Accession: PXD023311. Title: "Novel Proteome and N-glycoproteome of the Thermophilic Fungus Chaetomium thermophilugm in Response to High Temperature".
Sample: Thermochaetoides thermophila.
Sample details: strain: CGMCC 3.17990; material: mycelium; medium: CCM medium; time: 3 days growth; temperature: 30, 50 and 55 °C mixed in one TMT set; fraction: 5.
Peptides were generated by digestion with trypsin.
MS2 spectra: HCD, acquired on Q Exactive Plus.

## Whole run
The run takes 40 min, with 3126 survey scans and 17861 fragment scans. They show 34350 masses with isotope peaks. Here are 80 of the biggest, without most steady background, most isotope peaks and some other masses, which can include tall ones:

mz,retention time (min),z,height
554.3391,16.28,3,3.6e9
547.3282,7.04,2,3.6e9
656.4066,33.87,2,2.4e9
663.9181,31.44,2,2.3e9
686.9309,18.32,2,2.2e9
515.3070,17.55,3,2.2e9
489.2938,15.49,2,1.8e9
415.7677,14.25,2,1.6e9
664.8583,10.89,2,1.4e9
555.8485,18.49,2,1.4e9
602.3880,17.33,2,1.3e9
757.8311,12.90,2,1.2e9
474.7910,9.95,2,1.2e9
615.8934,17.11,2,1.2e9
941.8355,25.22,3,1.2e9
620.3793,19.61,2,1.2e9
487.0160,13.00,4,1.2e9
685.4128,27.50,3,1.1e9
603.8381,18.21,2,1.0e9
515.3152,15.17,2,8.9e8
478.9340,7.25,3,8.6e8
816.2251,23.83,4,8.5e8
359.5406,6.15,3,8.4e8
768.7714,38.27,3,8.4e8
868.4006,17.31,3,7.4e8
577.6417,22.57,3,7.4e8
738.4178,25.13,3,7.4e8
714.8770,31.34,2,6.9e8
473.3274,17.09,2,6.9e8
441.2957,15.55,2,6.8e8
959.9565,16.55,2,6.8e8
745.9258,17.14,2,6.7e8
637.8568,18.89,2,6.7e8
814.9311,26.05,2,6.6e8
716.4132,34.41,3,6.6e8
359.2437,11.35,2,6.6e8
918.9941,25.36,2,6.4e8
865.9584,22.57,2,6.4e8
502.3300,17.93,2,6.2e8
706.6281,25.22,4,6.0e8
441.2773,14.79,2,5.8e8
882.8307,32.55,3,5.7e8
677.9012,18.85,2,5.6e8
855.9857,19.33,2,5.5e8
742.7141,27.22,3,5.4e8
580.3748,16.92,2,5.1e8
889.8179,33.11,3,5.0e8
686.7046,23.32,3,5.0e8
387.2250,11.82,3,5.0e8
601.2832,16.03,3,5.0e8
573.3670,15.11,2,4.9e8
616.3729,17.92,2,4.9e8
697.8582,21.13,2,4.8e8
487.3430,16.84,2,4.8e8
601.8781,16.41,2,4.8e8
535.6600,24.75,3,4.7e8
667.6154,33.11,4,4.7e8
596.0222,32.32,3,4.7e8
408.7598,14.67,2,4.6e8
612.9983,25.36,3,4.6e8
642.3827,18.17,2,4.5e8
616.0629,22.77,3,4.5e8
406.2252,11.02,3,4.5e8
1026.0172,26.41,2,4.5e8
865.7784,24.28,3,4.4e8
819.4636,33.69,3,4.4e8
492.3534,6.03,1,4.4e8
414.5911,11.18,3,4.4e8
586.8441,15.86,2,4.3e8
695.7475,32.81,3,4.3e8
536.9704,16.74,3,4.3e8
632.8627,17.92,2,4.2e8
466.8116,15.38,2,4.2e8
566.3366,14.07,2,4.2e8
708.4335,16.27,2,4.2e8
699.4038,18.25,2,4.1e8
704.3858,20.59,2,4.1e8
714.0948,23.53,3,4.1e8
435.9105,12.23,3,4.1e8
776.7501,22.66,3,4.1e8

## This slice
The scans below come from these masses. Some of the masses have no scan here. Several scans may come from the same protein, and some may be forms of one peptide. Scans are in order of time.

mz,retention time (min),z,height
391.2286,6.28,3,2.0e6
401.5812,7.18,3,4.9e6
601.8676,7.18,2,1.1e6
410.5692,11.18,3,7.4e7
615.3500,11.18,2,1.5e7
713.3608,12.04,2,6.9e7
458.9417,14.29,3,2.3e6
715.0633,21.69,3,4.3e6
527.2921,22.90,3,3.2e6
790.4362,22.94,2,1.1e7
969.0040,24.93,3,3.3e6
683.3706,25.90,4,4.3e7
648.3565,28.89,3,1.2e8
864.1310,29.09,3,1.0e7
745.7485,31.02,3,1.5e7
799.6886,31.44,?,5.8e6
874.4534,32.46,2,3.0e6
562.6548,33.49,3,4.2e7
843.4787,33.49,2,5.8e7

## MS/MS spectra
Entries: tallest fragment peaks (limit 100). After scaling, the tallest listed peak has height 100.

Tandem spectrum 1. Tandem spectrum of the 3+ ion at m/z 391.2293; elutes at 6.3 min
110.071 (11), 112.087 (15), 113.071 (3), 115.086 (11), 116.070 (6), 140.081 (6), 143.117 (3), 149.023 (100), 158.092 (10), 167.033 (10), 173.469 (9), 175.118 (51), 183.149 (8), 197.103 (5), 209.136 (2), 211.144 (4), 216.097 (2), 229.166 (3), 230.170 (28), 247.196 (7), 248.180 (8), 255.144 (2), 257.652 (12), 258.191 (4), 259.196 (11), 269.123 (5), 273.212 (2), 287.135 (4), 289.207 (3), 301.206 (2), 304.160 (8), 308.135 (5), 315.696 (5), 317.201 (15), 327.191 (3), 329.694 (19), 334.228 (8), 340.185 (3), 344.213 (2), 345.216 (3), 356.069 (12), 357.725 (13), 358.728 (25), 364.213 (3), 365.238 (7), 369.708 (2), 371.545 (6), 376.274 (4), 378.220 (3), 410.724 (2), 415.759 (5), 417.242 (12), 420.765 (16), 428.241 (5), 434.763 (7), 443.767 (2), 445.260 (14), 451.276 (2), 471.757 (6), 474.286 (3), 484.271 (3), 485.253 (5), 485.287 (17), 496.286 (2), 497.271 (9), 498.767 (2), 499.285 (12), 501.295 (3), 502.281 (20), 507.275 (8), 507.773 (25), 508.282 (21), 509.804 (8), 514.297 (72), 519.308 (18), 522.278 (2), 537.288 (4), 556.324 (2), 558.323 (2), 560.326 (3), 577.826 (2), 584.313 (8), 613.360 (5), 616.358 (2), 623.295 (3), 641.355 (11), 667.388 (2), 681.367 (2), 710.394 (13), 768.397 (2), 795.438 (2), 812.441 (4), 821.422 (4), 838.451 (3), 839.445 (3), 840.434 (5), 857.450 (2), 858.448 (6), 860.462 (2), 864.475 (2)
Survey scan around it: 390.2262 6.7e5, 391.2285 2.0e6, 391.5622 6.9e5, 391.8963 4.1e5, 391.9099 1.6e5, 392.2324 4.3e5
Match: [+229.1629]-SQGRPLER
Posterior probability: 99%
Not ruled out: none
Assignments:
175.12 → y1
304.16 → y2
417.24 → y3
514.30 → y4
257.65 → y4++
364.21 → y6++
428.24 → y7++
317.20 → b1
445.26 → b2
502.28 → b3
329.69 → b4++
378.22 → b5++
434.76 → b6++
499.29 → b7++
158.09 → y1-NH3
287.14 → y2-NH3
496.29 → y4-H2O
497.27 → y4-NH3
327.19 → y5-NH3++
710.39 → y6-NH3
838.45 → y7-NH3
484.27 → b3-H2O
485.25 → b3-NH3
641.36 → b4-NH3
369.71 → b5-NH3++
289.21 → a1
474.29 → a3
340.19 → internal-PLE
112.09 → R-NH3 immonium
230.17 → cleaved tag

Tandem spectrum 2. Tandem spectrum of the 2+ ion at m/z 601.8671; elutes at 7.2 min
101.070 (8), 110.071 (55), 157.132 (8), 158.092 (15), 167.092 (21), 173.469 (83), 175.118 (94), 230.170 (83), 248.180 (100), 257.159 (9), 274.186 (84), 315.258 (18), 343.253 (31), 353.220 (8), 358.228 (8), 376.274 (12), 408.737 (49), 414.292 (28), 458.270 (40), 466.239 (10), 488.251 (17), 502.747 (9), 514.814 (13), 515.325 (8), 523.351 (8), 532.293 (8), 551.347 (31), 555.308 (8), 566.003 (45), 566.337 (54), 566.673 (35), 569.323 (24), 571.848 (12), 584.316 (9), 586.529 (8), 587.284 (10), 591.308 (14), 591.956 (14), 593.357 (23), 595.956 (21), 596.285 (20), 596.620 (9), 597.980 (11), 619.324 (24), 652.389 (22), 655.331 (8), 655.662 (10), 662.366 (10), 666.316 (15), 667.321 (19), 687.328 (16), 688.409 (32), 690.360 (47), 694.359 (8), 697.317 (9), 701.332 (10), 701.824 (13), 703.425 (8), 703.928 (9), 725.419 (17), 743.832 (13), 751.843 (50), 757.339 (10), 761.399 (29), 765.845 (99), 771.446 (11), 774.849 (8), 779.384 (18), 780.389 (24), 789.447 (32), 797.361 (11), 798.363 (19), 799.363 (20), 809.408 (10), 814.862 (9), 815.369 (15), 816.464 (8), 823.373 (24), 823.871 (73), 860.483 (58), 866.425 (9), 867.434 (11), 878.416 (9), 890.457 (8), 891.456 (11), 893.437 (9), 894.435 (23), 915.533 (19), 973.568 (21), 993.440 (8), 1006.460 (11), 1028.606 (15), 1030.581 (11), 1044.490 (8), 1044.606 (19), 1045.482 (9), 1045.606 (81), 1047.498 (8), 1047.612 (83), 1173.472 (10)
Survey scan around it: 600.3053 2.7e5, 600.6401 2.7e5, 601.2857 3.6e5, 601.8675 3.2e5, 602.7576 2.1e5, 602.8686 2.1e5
Match: [+229.1629]-LAHHQVIR
Posterior probability: 99%
Not ruled out: none
Assignments:
175.12 → y1
515.33 → y4
652.39 → y5
789.45 → y6
860.48 → y7
343.25 → b1
414.29 → b2
551.35 → b3
688.41 → b4
816.46 → b5
408.74 → b5++
915.53 → b6
458.27 → b6++
1028.61 → b7
514.81 → b7++
158.09 → y1-NH3
315.26 → a1
523.35 → a3
593.36 → parent-NH3++
101.07 → Q immonium
110.07 → H immonium
230.17 → cleaved tag

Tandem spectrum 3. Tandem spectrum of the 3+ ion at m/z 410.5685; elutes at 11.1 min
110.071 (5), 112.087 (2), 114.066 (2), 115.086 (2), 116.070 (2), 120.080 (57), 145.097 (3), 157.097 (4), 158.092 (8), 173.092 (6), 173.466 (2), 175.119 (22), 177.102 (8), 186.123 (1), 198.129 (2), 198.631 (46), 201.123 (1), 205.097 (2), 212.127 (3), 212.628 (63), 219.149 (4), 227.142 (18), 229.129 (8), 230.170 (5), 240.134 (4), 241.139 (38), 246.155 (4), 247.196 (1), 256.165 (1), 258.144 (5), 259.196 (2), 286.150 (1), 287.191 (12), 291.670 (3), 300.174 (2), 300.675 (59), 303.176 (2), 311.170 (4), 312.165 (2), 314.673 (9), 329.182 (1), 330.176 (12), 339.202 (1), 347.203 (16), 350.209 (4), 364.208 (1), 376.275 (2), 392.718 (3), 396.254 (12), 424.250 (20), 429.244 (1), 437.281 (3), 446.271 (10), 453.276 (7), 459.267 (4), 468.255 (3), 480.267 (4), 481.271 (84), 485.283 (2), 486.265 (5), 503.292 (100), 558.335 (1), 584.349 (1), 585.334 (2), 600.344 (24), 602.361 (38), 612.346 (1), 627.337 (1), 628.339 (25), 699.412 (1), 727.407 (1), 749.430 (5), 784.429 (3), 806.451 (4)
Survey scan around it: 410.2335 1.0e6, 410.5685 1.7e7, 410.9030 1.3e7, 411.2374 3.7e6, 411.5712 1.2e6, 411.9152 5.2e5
Match: [+229.1629]-GHGFVGVTAR
Posterior probability: 99%
Not ruled out: none
Assignments:
175.12 → y1
246.16 → y2
347.20 → y3
446.27 → y4
503.29 → y5
602.36 → y6
749.43 → y7
806.45 → y8
287.19 → b1
424.25 → b2
212.63 → b2++
481.27 → b3
241.14 → b3++
628.34 → b4
314.67 → b4++
727.41 → b5
364.21 → b5++
784.43 → b6
392.72 → b6++
158.09 → y1-NH3
229.13 → y2-NH3
330.18 → y3-NH3
429.24 → y4-NH3
485.28 → y5-H2O
486.27 → y5-NH3
584.35 → y6-H2O
585.33 → y6-NH3
259.20 → a1
396.25 → a2
453.28 → a3
600.34 → a4
699.41 → a5
145.10 → internal-TA-CO
157.10 → internal-VG
173.09 → internal-TA
177.10 → internal-GF-CO
201.12 → internal-VT
205.10 → internal-GF
240.13 → internal-GVT-H2O
256.17 → internal-VGV
258.14 → internal-GVT
329.18 → internal-GVTA
110.07 → H immonium
112.09 → R-NH3 immonium
120.08 → F immonium
230.17 → cleaved tag

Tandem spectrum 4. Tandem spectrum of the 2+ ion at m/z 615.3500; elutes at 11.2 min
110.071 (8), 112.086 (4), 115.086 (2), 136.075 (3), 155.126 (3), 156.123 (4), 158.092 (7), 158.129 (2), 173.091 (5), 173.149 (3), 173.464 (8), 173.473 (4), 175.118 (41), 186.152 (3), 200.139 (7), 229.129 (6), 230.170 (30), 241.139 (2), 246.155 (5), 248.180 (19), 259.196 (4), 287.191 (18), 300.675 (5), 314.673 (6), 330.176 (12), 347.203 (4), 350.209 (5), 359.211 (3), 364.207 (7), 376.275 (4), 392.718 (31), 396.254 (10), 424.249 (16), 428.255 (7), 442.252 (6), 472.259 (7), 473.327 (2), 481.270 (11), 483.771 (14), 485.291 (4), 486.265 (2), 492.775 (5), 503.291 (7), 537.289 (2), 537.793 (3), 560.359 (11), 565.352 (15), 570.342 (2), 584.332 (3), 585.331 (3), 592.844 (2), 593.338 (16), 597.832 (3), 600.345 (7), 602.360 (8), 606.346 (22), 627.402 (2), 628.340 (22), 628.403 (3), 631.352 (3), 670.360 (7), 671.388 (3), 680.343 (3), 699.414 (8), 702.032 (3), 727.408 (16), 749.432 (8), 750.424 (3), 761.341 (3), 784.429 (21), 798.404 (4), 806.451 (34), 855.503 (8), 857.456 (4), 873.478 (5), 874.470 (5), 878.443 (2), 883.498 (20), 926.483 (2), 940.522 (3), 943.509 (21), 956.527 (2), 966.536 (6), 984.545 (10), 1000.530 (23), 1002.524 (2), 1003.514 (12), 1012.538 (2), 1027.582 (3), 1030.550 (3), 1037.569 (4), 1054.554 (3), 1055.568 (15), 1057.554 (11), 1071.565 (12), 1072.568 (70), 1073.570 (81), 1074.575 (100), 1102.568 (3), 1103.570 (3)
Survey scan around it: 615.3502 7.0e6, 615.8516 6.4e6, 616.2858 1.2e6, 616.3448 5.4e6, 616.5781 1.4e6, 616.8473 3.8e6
Same neutral mass as scan 3, in a different charge state and at about the same time. The peaks in common include scan 3's b6++, y1, y2, y3, y5, y6, y7 and y8.
Match: [+229.1629]-GHGFVGVTAR
Posterior probability: 99%
Not ruled out: none
Assignments:
175.12 → y1
246.16 → y2
347.20 → y3
503.29 → y5
602.36 → y6
749.43 → y7
806.45 → y8
943.51 → y9
472.26 → y9++
287.19 → b1
424.25 → b2
481.27 → b3
628.34 → b4
727.41 → b5
364.21 → b5++
784.43 → b6
392.72 → b6++
883.50 → b7
442.25 → b7++
984.55 → b8
492.78 → b8++
158.09 → y1-NH3
229.13 → y2-NH3
330.18 → y3-NH3
486.27 → y5-NH3
585.33 → y6-NH3
926.48 → y9-NH3
966.54 → b8-H2O
483.77 → b8-H2O++
1037.57 → b9-H2O
259.20 → a1
396.25 → a2
600.35 → a4
699.41 → a5
855.50 → a7
606.35 → parent-H2O++
173.09 → internal-TA
110.07 → H immonium
112.09 → R-NH3 immonium
230.17 → cleaved tag
Probable co-eluting peptide: [+229.1629]-EIEQAGVTR, 2+, precursor 616.34. Ions: y6 631.35, b6 857.46, y8 873.48, b7 956.53

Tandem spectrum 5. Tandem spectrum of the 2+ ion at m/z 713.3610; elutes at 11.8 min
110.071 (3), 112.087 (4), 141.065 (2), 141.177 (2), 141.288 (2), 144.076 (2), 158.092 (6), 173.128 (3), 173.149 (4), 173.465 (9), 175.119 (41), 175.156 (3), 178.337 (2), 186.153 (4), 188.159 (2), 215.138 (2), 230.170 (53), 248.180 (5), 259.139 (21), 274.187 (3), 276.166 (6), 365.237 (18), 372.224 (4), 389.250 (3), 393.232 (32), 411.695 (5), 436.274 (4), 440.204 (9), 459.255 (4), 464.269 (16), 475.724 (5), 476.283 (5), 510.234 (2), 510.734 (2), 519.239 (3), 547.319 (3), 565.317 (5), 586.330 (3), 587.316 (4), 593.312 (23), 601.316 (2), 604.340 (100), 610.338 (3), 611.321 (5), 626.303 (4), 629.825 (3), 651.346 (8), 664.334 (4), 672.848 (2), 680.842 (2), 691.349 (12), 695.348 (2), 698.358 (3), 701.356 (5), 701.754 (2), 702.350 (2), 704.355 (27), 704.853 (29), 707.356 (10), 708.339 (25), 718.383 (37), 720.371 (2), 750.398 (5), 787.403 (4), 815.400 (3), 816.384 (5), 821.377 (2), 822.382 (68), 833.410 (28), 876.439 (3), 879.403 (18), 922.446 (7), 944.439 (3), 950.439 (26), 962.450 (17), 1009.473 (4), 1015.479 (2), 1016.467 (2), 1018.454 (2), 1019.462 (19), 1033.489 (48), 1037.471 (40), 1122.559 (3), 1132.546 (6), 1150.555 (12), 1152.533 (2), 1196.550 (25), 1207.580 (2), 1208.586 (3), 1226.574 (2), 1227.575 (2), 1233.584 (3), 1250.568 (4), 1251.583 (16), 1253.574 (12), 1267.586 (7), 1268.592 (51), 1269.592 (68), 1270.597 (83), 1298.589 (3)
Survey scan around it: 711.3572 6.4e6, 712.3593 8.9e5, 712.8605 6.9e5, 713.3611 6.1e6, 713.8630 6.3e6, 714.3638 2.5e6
Match: [+229.1629]-YAEN[+0.9840]NGASITR
Posterior probability: 60%
Not ruled out: [+229.1629]-YAENN[+0.9840]GASITR, probability 40%
The fragments leave the site open.
Assignments (top candidate):
175.12 → y1
276.17 → y2
389.25 → y3
476.28 → y4
547.32 → y5
604.34 → y6
718.38 → y7
833.41 → y8
962.45 → y9
1033.49 → y10
393.23 → b1
464.27 → b2
593.31 → b3
708.34 → b4
822.38 → b5
879.40 → b6
950.44 → b7
1037.47 → b8
1150.56 → b9
158.09 → y1-NH3
259.14 → y2-NH3
372.22 → y3-NH3
459.26 → y4-NH3
586.33 → y6-H2O
587.32 → y6-NH3
701.36 → y7-NH3
815.40 → y8-H2O
816.38 → y8-NH3
944.44 → y9-H2O
1015.48 → y10-H2O
1016.47 → y10-NH3
1019.46 → b8-H2O
1132.55 → b9-H2O
1233.58 → b10-H2O
365.24 → a1
436.27 → a2
565.32 → a3
922.45 → a7
1009.47 → a8
1122.56 → a9
704.36 → parent-H2O++
704.85 → parent-NH3++
215.14 → internal-IT
112.09 → R-NH3 immonium
230.17 → cleaved tag

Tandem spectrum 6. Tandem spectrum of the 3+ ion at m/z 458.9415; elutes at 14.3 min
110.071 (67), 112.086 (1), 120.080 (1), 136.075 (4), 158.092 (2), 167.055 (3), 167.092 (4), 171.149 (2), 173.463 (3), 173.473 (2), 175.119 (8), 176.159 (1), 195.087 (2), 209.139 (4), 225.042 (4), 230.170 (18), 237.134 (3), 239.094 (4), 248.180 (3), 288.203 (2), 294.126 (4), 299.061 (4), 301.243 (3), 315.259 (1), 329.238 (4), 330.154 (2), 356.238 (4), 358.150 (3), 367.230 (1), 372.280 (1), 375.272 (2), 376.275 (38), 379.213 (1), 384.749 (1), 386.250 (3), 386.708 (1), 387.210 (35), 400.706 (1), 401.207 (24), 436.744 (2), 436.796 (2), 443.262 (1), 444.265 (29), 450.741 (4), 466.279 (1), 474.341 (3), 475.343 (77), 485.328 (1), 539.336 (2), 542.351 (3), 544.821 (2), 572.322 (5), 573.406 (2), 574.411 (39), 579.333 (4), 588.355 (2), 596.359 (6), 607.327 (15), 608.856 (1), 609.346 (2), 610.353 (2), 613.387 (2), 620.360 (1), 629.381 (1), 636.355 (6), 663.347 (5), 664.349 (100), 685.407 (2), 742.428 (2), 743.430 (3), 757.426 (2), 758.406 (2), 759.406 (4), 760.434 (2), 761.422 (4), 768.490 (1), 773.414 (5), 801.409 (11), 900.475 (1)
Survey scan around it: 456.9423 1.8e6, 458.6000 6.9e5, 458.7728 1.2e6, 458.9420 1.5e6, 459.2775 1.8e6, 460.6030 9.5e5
Match: [+229.1629]-VDYGHVVK[+229.1629]
Posterior probability: 99%
Not ruled out: none
Assignments:
376.28 → y1
475.34 → y2
574.41 → y3
356.24 → y4++
768.49 → y5
384.75 → y5++
466.28 → y6++
329.24 → b1
444.27 → b2
607.33 → b3
664.35 → b4
801.41 → b5
401.21 → b5++
900.48 → b6
450.74 → b6++
301.24 → a1
579.33 → a3
636.36 → a4
773.41 → a5
167.09 → internal-GH-CO
195.09 → internal-GH
209.14 → internal-HV-CO
237.13 → internal-HV
358.15 → internal-YGH
110.07 → H immonium
136.08 → Y immonium
230.17 → cleaved tag

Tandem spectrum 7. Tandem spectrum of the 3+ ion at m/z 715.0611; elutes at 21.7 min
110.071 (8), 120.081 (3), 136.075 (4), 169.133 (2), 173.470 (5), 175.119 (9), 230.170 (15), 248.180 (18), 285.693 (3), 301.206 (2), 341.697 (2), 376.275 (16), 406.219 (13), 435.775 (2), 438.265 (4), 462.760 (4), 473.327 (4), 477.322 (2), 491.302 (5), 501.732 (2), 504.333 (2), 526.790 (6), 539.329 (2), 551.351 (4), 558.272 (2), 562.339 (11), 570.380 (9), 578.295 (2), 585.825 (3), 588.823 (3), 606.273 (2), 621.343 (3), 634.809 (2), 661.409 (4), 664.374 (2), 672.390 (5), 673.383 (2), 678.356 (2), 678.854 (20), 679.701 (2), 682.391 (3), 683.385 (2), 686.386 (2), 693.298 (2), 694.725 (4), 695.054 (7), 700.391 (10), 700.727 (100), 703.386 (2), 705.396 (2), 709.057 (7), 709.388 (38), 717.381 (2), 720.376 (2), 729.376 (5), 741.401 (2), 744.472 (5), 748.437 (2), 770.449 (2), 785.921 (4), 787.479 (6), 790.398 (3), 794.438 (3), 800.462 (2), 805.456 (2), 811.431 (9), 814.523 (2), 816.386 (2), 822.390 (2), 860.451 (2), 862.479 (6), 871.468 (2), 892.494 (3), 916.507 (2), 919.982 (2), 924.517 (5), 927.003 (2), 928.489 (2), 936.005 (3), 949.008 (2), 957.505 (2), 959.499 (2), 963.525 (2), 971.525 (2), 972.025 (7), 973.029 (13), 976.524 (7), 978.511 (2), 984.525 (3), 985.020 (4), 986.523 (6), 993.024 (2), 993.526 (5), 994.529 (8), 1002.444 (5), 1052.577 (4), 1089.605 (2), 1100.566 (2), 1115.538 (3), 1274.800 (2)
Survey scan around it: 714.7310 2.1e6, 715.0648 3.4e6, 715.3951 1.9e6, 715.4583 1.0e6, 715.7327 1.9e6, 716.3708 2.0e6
Match: [+229.1629]-AHLMEIQINGGSVADK[+229.1629] with an M+2 precursor
Posterior probability: 95%
Not ruled out: none
Assignments:
376.28 → y1
491.30 → y2
562.34 → y3
661.41 → y4
748.44 → y5
805.46 → y6
862.48 → y7
976.52 → y8
1089.61 → y9
301.21 → b1
438.27 → b2
551.35 → b3
682.39 → b4
341.70 → b4++
811.43 → b5
406.22 → b5++
924.52 → b6
462.76 → b6++
1052.58 → b7
526.79 → b7++
959.50 → y8-NH3
664.37 → b4-H2O
110.07 → H immonium
230.17 → cleaved tag

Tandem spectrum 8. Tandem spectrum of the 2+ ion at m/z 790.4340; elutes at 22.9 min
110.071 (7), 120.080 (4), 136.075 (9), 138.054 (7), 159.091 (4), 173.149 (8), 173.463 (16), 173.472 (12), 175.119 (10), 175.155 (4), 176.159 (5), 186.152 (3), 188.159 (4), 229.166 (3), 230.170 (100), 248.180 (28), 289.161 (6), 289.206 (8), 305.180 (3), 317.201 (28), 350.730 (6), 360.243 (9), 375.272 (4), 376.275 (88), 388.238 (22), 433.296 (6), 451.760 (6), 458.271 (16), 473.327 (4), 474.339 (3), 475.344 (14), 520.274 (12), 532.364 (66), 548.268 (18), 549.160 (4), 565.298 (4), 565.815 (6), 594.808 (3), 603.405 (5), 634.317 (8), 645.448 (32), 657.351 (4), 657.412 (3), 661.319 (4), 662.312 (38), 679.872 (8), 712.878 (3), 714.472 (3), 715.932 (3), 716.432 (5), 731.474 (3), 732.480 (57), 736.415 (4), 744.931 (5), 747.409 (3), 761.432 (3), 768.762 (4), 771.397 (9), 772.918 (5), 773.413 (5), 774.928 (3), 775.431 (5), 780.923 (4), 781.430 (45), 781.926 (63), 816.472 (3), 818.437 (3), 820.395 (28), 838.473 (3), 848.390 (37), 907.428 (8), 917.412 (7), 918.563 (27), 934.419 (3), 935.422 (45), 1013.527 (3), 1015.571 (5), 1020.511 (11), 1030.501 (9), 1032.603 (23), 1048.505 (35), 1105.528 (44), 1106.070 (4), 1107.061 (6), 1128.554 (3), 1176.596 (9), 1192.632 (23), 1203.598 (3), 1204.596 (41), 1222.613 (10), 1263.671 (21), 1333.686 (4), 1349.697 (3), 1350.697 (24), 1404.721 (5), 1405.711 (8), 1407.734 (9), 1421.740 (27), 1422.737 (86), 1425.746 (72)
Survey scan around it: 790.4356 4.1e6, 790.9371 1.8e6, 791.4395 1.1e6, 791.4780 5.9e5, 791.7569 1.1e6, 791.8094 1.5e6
Match: [+229.1629]-SAC[+57.0215]NWSLGVK[+229.1629]
Posterior probability: 99%
Not ruled out: none
Assignments:
376.28 → y1
475.34 → y2
532.36 → y3
645.45 → y4
732.48 → y5
918.56 → y6
1032.60 → y7
1192.63 → y8
1263.67 → y9
317.20 → b1
388.24 → b2
548.27 → b3
662.31 → b4
848.39 → b5
935.42 → b6
1048.51 → b7
1105.53 → b8
1204.60 → b9
714.47 → y5-H2O
1015.57 → y7-NH3
917.41 → b6-H2O
1030.50 → b7-H2O
289.21 → a1
360.24 → a2
520.27 → a3
634.32 → a4
820.40 → a5
907.43 → a6
1020.51 → a7
1176.60 → a9
781.43 → parent-H2O++
781.93 → parent-NH3++
159.09 → W immonium
230.17 → cleaved tag

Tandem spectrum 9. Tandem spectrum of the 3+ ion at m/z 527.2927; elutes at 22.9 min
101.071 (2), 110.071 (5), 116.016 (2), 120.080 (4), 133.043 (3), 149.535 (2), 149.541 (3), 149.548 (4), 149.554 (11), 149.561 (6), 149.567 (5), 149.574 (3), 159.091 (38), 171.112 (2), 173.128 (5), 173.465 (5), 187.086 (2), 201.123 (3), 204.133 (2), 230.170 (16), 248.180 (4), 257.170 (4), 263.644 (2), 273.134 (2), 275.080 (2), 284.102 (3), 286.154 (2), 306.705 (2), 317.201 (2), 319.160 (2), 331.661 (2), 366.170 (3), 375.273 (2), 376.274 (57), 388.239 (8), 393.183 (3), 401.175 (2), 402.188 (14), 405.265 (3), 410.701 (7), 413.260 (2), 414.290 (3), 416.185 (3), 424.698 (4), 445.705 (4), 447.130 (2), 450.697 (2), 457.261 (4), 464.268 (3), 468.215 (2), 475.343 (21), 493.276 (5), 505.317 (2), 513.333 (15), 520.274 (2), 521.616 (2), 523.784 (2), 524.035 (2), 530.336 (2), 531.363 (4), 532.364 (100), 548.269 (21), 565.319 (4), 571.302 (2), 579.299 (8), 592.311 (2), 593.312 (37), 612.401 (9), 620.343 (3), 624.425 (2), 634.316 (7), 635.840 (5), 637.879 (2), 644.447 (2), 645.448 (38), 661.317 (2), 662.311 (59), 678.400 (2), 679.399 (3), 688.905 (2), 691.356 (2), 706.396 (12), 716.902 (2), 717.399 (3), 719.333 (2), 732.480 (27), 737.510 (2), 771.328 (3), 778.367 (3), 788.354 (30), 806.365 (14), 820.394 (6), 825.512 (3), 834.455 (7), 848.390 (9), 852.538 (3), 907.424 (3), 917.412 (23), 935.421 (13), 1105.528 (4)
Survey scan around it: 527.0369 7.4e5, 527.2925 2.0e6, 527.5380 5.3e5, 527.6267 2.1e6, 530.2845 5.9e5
The same neutral mass as scan 8, at another charge and at about the same time. Recurring here: scan 8's b5, b6, b8, y1, y2, y3, y4 and y5.
Match: [+229.1629]-SAC[+57.0215]NWSLGVK[+229.1629]
Posterior probability: 99%
Not ruled out: none
Assignments:
376.27 → y1
475.34 → y2
532.36 → y3
645.45 → y4
732.48 → y5
317.20 → b1
388.24 → b2
548.27 → b3
662.31 → b4
848.39 → b5
935.42 → b6
1105.53 → b8
917.41 → b6-H2O
520.27 → a3
634.32 → a4
820.39 → a5
907.42 → a6
521.62 → parent-NH3+++
171.11 → internal-LG
173.13 → internal-SL-CO
201.12 → internal-SL
275.08 → internal-C[+57.0215]N
133.04 → C(cam) immonium
159.09 → W immonium
230.17 → cleaved tag
Probable co-eluting peptide: [+229.1629]-FSEIQLGDC[+57.0215]GGVVHK[+229.1629], 4+, precursor 526.79. Ions: b2 464.27, y2 513.33, b3 593.31, y3 612.40, b4 706.40, y6 825.51, b5 834.46

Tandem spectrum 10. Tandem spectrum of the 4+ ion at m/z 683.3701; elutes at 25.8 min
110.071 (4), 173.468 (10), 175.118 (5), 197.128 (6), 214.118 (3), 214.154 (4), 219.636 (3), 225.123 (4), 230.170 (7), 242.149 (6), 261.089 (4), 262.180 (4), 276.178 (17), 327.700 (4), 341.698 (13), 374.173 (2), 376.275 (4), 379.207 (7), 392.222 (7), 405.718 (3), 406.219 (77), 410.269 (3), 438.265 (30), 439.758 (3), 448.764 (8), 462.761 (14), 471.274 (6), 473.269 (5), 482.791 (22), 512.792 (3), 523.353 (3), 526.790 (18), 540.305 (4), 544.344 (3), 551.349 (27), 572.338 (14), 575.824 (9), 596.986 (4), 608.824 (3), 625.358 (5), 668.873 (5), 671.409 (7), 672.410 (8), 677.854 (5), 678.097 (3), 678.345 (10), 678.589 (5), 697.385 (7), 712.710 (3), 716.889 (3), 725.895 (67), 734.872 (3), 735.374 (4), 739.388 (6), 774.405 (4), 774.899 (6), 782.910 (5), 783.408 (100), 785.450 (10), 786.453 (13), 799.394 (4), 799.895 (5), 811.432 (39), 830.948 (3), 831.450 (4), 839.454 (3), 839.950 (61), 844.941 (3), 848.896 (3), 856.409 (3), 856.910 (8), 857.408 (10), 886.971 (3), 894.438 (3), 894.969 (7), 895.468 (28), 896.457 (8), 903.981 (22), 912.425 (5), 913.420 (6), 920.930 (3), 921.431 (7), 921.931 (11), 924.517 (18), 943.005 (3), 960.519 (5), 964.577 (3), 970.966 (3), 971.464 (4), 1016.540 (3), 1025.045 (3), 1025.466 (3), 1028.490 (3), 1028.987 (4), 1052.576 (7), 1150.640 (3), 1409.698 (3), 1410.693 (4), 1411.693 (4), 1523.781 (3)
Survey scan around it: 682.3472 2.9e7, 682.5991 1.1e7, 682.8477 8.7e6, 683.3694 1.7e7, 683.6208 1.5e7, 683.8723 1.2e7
Match: [+229.1629]-AHLMEIQIN[+0.9840]GGSVADK[+229.1629]VEFGR
Posterior probability: 98%
Not ruled out: none
Assignments:
175.12 → y1
379.21 → y3
964.58 → y6
482.79 → y6++
540.31 → y7++
1150.64 → y8
575.82 → y8++
625.36 → y9++
668.87 → y10++
697.39 → y11++
725.90 → y12++
783.41 → y13++
839.95 → y14++
903.98 → y15++
960.52 → y16++
1025.05 → y17++
438.27 → b2
219.64 → b2++
551.35 → b3
276.18 → b3++
341.70 → b4++
811.43 → b5
406.22 → b5++
924.52 → b6
462.76 → b6++
1052.58 → b7
526.79 → b7++
716.89 → y12-H2O++
774.41 → y13-H2O++
774.90 → y13-NH3++
830.95 → y14-H2O++
894.97 → y15-H2O++
895.47 → y15-NH3++
410.27 → a2
523.35 → a3
214.15 → internal-IQ-CO
242.15 → internal-IQ
261.09 → internal-ME
374.17 → internal-LME
110.07 → H immonium
230.17 → cleaved tag
831.45 → y14-H2O++ M+1

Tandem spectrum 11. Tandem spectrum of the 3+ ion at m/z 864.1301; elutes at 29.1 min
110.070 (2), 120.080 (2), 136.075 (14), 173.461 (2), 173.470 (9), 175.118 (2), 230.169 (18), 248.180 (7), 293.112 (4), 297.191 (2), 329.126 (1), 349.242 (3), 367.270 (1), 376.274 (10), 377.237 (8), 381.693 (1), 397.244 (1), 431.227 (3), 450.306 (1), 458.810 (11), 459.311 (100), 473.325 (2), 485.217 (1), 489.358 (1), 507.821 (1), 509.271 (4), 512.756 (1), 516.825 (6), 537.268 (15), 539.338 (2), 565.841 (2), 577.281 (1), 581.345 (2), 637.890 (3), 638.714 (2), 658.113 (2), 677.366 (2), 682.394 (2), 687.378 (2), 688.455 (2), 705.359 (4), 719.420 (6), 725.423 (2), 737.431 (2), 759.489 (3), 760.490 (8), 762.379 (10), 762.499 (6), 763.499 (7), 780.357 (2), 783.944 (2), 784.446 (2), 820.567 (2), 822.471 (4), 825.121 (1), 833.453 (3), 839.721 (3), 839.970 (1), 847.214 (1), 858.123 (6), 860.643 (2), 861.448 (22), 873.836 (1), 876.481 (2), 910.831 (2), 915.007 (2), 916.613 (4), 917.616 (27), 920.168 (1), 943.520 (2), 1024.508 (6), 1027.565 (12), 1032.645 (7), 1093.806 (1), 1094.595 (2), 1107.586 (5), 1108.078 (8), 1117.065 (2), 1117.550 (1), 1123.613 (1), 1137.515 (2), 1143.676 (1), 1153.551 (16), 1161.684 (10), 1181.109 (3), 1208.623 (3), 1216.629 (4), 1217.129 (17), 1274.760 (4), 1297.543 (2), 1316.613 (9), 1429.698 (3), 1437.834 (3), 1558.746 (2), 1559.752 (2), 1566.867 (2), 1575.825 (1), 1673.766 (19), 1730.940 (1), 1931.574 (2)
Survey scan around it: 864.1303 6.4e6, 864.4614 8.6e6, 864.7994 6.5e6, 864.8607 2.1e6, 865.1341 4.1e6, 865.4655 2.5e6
Match: [+229.1629]-FC[+57.0215]PAGVYEYIEDPSK[+229.1629]K[+229.1629]
Posterior probability: 99%
Not ruled out: none
Assignments:
376.27 → y1
367.27 → y2++
820.57 → y3
917.62 → y4
459.31 → y4++
1032.65 → y5
516.83 → y5++
1161.68 → y6
581.35 → y6++
1274.76 → y7
637.89 → y7++
1437.83 → y8
719.42 → y8++
1566.87 → y9
783.94 → y9++
915.01 → y11++
943.52 → y12++
1027.57 → y14++
1107.59 → y15++
377.24 → b1
537.27 → b2
705.36 → b4
762.38 → b5
861.45 → b6
1024.51 → b7
1153.55 → b8
1316.61 → b9
1429.70 → b10
1558.75 → b11
1673.77 → b12
450.31 → y4-H2O++
507.82 → y5-H2O++
1143.68 → y6-H2O
349.24 → a1
509.27 → a2
677.37 → a4
833.45 → a6
858.12 → parent-H2O+++
293.11 → internal-YE
329.13 → internal-C[+57.0215]PA
120.08 → F immonium
136.08 → Y immonium
230.17 → cleaved tag
784.45 → y9++ M+1
1108.08 → y15++ M+1
1559.75 → b11 M+1

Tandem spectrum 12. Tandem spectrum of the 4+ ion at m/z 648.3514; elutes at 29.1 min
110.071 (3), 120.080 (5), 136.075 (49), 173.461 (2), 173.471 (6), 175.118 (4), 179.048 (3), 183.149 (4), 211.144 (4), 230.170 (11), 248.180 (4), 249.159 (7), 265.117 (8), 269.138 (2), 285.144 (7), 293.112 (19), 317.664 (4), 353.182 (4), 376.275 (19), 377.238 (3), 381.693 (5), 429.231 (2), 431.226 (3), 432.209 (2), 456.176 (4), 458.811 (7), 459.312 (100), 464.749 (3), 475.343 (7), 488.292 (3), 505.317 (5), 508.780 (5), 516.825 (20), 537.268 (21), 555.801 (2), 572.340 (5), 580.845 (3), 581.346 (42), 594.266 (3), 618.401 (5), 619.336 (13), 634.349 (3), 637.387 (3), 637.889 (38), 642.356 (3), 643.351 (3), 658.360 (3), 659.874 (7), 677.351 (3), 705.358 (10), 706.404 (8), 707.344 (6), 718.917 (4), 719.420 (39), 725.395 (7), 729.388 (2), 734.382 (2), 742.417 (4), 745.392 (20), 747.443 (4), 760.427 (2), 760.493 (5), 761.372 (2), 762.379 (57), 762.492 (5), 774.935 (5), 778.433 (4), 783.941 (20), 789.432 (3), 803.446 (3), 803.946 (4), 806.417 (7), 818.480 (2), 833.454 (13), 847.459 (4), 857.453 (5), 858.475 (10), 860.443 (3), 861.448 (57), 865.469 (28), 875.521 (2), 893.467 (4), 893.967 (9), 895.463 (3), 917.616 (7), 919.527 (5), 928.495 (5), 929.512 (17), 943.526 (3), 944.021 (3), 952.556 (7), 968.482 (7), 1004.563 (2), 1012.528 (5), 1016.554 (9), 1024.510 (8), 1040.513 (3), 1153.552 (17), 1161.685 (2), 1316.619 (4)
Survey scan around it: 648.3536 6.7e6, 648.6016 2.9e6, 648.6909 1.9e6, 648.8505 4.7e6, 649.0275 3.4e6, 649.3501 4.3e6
Same neutral mass as scan 11, in a different charge state and at about the same time. Recurring here: that scan's y4++, y5++, y6, y6++, y7++, y8++, y9++ and y12++.
Match: [+229.1629]-FC[+57.0215]PAGVYEYIEDPSK[+229.1629]K[+229.1629]
Posterior probability: 99%
Not ruled out: none
Assignments:
376.28 → y1
917.62 → y4
459.31 → y4++
516.83 → y5++
1161.69 → y6
581.35 → y6++
637.89 → y7++
719.42 → y8++
783.94 → y9++
865.47 → y10++
943.53 → y12++
377.24 → b1
537.27 → b2
705.36 → b4
762.38 → b5
861.45 → b6
1024.51 → b7
1153.55 → b8
1316.62 → b9
572.34 → y6-H2O++
774.94 → y9-H2O++
734.38 → a5
833.45 → a6
265.12 → internal-YE-CO
293.11 → internal-YE
456.18 → internal-YEY
120.08 → F immonium
136.08 → Y immonium
230.17 → cleaved tag
944.02 → y12++ M+1
Probable co-eluting peptide: [+229.1629]-ALESDLAPIVIM[+15.9949]ASNR, 3+, precursor 649.02. Ions: y1 175.12, y5 594.27, y6 707.34, b5 745.39, y7 806.42, b6 858.48, b7 929.51, y9 1016.55

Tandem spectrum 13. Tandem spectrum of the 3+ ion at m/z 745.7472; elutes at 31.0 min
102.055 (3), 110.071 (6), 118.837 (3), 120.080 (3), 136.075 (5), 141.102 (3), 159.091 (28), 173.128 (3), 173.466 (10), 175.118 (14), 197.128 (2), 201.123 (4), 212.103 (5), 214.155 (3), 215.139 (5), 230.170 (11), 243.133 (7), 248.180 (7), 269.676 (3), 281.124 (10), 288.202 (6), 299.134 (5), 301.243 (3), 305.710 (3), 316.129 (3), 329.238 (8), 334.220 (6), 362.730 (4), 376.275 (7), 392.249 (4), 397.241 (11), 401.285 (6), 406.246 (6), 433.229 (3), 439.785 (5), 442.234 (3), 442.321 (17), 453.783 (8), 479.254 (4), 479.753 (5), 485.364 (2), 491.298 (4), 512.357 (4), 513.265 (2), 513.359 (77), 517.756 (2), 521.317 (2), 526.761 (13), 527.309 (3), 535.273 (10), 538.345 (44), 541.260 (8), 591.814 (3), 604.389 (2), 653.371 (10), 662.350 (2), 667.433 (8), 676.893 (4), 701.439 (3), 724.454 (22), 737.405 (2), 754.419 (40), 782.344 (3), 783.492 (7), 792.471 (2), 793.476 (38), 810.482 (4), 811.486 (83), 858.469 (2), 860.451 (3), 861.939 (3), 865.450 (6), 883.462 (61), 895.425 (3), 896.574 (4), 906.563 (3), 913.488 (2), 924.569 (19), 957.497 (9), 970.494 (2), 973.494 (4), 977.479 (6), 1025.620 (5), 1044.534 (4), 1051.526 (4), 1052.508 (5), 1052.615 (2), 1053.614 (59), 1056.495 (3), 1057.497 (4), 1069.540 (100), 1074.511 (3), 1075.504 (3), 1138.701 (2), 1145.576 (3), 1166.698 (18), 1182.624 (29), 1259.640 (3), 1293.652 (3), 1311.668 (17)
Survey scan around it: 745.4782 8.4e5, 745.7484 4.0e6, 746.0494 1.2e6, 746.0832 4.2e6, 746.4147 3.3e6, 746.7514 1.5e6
Match: [+229.1629]-VLAPGGSLEIWETDHLLR
Posterior probability: 99%
Not ruled out: none
Assignments:
175.12 → y1
288.20 → y2
401.29 → y3
538.35 → y4
269.68 → y4++
653.37 → y5
754.42 → y6
883.46 → y7
442.23 → y7++
1069.54 → y8
535.27 → y8++
1182.62 → y9
591.81 → y9++
1311.67 → y10
861.94 → y15++
329.24 → b1
442.32 → b2
513.36 → b3
667.43 → b5
724.45 → b6
811.49 → b7
924.57 → b8
1053.61 → b9
1166.70 → b10
521.32 → y4-NH3
865.45 → y7-H2O
433.23 → y7-H2O++
1051.53 → y8-H2O
1052.51 → y8-NH3
526.76 → y8-NH3++
1293.65 → y10-H2O
793.48 → b7-H2O
906.56 → b8-H2O
301.24 → a1
485.36 → a3
783.49 → a7
896.57 → a8
1025.62 → a9
1138.70 → a10
173.13 → internal-SL-CO
201.12 → internal-SL
212.10 → internal-PGG
215.14 → internal-LE-CO
243.13 → internal-LE
299.13 → internal-PGGS
316.13 → internal-WE
541.26 → internal-PGGSLE
102.06 → E immonium
110.07 → H immonium
159.09 → W immonium
230.17 → cleaved tag

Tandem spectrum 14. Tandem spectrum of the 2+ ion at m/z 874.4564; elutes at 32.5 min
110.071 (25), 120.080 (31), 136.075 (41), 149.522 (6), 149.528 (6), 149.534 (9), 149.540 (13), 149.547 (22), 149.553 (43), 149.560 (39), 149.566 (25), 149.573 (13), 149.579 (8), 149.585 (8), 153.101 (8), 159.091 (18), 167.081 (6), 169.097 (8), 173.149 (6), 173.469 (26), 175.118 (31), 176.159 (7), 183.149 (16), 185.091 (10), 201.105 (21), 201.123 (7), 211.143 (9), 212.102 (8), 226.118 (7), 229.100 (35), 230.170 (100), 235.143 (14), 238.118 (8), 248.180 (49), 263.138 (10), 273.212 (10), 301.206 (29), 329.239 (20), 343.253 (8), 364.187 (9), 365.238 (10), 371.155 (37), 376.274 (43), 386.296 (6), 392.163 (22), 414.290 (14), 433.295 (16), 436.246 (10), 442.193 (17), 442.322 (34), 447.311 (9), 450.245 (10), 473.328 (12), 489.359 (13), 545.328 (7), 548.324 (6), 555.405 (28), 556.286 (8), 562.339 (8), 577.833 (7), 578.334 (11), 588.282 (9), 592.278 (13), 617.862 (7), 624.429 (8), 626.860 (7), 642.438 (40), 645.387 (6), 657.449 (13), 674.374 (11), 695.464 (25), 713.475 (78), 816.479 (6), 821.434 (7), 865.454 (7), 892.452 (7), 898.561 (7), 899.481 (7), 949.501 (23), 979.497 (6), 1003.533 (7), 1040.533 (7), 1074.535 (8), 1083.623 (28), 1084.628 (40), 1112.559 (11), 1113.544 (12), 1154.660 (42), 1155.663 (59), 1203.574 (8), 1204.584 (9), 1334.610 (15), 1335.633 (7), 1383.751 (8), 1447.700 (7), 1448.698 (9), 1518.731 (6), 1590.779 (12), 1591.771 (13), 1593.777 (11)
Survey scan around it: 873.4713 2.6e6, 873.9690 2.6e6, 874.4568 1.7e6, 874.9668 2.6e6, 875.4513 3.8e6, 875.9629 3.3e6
Match: [+229.1629]-AIMEFQYFSINR
Posterior probability: 99%
Not ruled out: none
Assignments:
175.12 → y1
1074.54 → y8
1203.57 → y9
1334.61 → y10
1447.70 → y11
301.21 → b1
414.29 → b2
545.33 → b3
674.37 → b4
821.43 → b5
949.50 → b6
1112.56 → b7
273.21 → a1
386.30 → a2
865.45 → parent-H2O++
120.08 → F immonium
136.08 → Y immonium
230.17 → cleaved tag
1204.58 → y9 M+1
1448.70 → y11 M+1

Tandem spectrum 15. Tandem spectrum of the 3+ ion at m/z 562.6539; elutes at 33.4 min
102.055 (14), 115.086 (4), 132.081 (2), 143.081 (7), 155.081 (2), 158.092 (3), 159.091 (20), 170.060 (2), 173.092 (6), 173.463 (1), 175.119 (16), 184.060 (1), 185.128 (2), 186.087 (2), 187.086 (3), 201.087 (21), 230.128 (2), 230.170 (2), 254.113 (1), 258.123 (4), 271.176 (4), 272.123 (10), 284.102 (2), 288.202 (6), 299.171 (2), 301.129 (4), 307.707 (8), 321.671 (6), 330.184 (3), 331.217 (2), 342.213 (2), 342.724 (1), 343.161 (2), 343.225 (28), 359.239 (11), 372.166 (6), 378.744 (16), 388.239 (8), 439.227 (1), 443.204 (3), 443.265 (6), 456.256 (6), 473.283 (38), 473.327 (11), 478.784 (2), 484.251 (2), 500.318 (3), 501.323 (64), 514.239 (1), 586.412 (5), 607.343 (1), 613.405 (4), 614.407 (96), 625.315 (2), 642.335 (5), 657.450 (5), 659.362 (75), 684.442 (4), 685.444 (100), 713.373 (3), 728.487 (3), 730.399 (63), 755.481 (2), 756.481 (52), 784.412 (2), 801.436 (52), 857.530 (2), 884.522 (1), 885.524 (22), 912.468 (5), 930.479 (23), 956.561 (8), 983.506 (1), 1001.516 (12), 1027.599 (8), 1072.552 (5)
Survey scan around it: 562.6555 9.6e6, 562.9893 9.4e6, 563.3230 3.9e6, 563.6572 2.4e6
Match: [+229.1629]-TGILAAEAAWNALR
Posterior probability: 99%
Not ruled out: none
Assignments:
175.12 → y1
288.20 → y2
359.24 → y3
473.28 → y4
659.36 → y5
330.18 → y5++
730.40 → y6
801.44 → y7
930.48 → y8
1001.52 → y9
1072.55 → y10
331.22 → b1
388.24 → b2
501.32 → b3
614.41 → b4
685.44 → b5
756.48 → b6
885.52 → b7
956.56 → b8
1027.60 → b9
158.09 → y1-NH3
271.18 → y2-NH3
342.21 → y3-NH3
456.26 → y4-NH3
642.34 → y5-NH3
321.67 → y5-NH3++
713.37 → y6-NH3
784.41 → y7-NH3
912.47 → y8-H2O
983.51 → y9-H2O
473.33 → a3
586.41 → a4
657.45 → a5
728.49 → a6
857.53 → a7
115.09 → internal-AA-CO
143.08 → internal-AA
173.09 → internal-AE-CO
185.13 → internal-LA
186.09 → internal-NA
201.09 → internal-AE
230.13 → internal-AW-CO
254.11 → internal-AAE-H2O
258.12 → internal-AW
272.12 → internal-AAE
299.17 → internal-NAL
301.13 → internal-WN
343.16 → internal-AAEA
372.17 → internal-AWN
443.20 → internal-AAWN
102.06 → E immonium
159.09 → W immonium
230.17 → cleaved tag

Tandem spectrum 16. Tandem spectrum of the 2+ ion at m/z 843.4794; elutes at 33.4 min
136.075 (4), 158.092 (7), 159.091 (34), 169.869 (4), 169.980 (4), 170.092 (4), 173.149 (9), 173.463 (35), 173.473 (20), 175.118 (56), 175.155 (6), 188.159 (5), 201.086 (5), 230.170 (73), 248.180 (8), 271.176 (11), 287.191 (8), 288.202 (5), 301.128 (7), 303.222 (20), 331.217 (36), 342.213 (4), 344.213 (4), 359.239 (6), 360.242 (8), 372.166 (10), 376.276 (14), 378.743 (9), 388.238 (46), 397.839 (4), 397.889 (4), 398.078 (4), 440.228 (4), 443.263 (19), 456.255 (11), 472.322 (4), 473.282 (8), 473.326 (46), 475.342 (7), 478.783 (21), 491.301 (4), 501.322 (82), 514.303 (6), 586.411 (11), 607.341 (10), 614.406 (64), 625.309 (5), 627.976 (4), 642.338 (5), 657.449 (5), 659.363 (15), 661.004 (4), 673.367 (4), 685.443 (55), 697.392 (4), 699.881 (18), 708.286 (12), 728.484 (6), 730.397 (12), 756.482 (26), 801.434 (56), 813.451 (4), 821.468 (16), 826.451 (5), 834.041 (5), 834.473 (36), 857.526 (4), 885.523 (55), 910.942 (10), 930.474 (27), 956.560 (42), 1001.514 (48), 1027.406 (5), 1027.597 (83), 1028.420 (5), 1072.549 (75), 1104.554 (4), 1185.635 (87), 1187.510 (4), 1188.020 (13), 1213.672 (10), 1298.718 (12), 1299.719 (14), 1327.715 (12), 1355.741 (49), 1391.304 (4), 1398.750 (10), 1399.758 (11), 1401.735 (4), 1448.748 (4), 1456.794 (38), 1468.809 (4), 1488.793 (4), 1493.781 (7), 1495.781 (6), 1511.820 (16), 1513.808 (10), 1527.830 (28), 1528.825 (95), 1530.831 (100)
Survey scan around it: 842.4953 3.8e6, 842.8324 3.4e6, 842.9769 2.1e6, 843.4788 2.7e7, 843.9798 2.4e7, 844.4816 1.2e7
Same neutral mass as scan 15, in a different charge state and at about the same time. Shared peaks include that scan's y3, y4, y5, y6, y7, y8, y9 and y10.
Match: [+229.1629]-TGILAAEAAWNALR
Posterior probability: 99%
Not ruled out: none
Assignments:
175.12 → y1
288.20 → y2
359.24 → y3
473.28 → y4
659.36 → y5
730.40 → y6
801.43 → y7
930.47 → y8
1001.51 → y9
1072.55 → y10
1185.64 → y11
1298.72 → y12
1355.74 → y13
331.22 → b1
388.24 → b2
501.32 → b3
614.41 → b4
685.44 → b5
756.48 → b6
885.52 → b7
956.56 → b8
1027.60 → b9
1213.67 → b10
1327.72 → b11
1398.75 → b12
158.09 → y1-NH3
271.18 → y2-NH3
342.21 → y3-NH3
456.26 → y4-NH3
642.34 → y5-NH3
303.22 → a1
360.24 → a2
473.33 → a3
586.41 → a4
657.45 → a5
728.48 → a6
857.53 → a7
1299.72 → a11
834.47 → parent-H2O++
201.09 → internal-AE
301.13 → internal-WN
372.17 → internal-AWN
159.09 → W immonium
230.17 → cleaved tag
1399.76 → b12 M+1

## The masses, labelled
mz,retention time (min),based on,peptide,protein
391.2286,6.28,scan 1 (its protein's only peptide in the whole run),[+229.1629]-SQGRPLER,Zn(2)-C6 fungal-type domain-containing protein (G0S4G2) (rests on one peptide)
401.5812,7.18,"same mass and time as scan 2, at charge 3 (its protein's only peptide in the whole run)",[+229.1629]-LAHHQVIR,C2H2-type domain-containing protein (G0SBK5) (rests on one peptide)
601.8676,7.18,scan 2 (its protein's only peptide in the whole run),[+229.1629]-LAHHQVIR,C2H2-type domain-containing protein (G0SBK5) (rests on one peptide)
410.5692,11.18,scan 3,[+229.1629]-GHGFVGVTAR,Large ribosomal subunit protein uL3 (G0RXW1)
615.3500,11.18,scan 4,[+229.1629]-GHGFVGVTAR,Large ribosomal subunit protein uL3 (G0RXW1)
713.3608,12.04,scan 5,[+229.1629]-YAEN[+0.9840]NGASITR (site uncertain),Large ribosomal subunit protein uL3 (G0RXW1)
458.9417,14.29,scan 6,[+229.1629]-VDYGHVVK[+229.1629],Phospholipase (G0S8L2)
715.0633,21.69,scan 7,[+229.1629]-AHLMEIQINGGSVADK[+229.1629] with an M+2 precursor,Large ribosomal subunit protein uL3 (G0RXW1)
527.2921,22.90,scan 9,[+229.1629]-SAC[+57.0215]NWSLGVK[+229.1629],Phospholipase (G0S8L2)
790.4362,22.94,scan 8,[+229.1629]-SAC[+57.0215]NWSLGVK[+229.1629],Phospholipase (G0S8L2)
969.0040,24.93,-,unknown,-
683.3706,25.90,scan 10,[+229.1629]-AHLMEIQIN[+0.9840]GGSVADK[+229.1629]VEFGR,Large ribosomal subunit protein uL3 (G0RXW1)
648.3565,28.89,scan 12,[+229.1629]-FC[+57.0215]PAGVYEYIEDPSK[+229.1629]K[+229.1629],Electron transfer flavoprotein-ubiquinone oxidoreductase (G0SAL7)
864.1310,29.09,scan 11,[+229.1629]-FC[+57.0215]PAGVYEYIEDPSK[+229.1629]K[+229.1629],Electron transfer flavoprotein-ubiquinone oxidoreductase (G0SAL7)
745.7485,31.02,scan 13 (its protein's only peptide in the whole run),[+229.1629]-VLAPGGSLEIWETDHLLR,Methyltransferase domain-containing protein (G0SH32) (rests on one peptide)
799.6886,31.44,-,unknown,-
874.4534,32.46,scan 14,[+229.1629]-AIMEFQYFSINR,Phospholipase (G0S8L2)
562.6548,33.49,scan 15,[+229.1629]-TGILAAEAAWNALR,Electron transfer flavoprotein-ubiquinone oxidoreductase (G0SAL7)
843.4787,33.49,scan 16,[+229.1629]-TGILAAEAAWNALR,Electron transfer flavoprotein-ubiquinone oxidoreductase (G0SAL7)

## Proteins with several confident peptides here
- Scans 3, 4, 5, 7 and 10: 4 peptides of Large ribosomal subunit protein uL3 (CTHT_0004490, G0RXW1, Chaetomium thermophilum). These scans cover residues 137-147, 177-197 and 224-233 of its 392 residues.
- Scans 6, 8, 9 and 14: 3 peptides of Phospholipase (CTHT_0038480, G0S8L2, Chaetomium thermophilum). These scans cover residues 430-439, 525-536 and 804-811 of its 862 residues.
- Scans 11, 12, 15 and 16: 2 peptides of Electron transfer flavoprotein-ubiquinone oxidoreductase (CTHT_0042730, G0SAL7, Chaetomium thermophilum). These scans cover residues 434-447 and 585-600 of its 643 residues.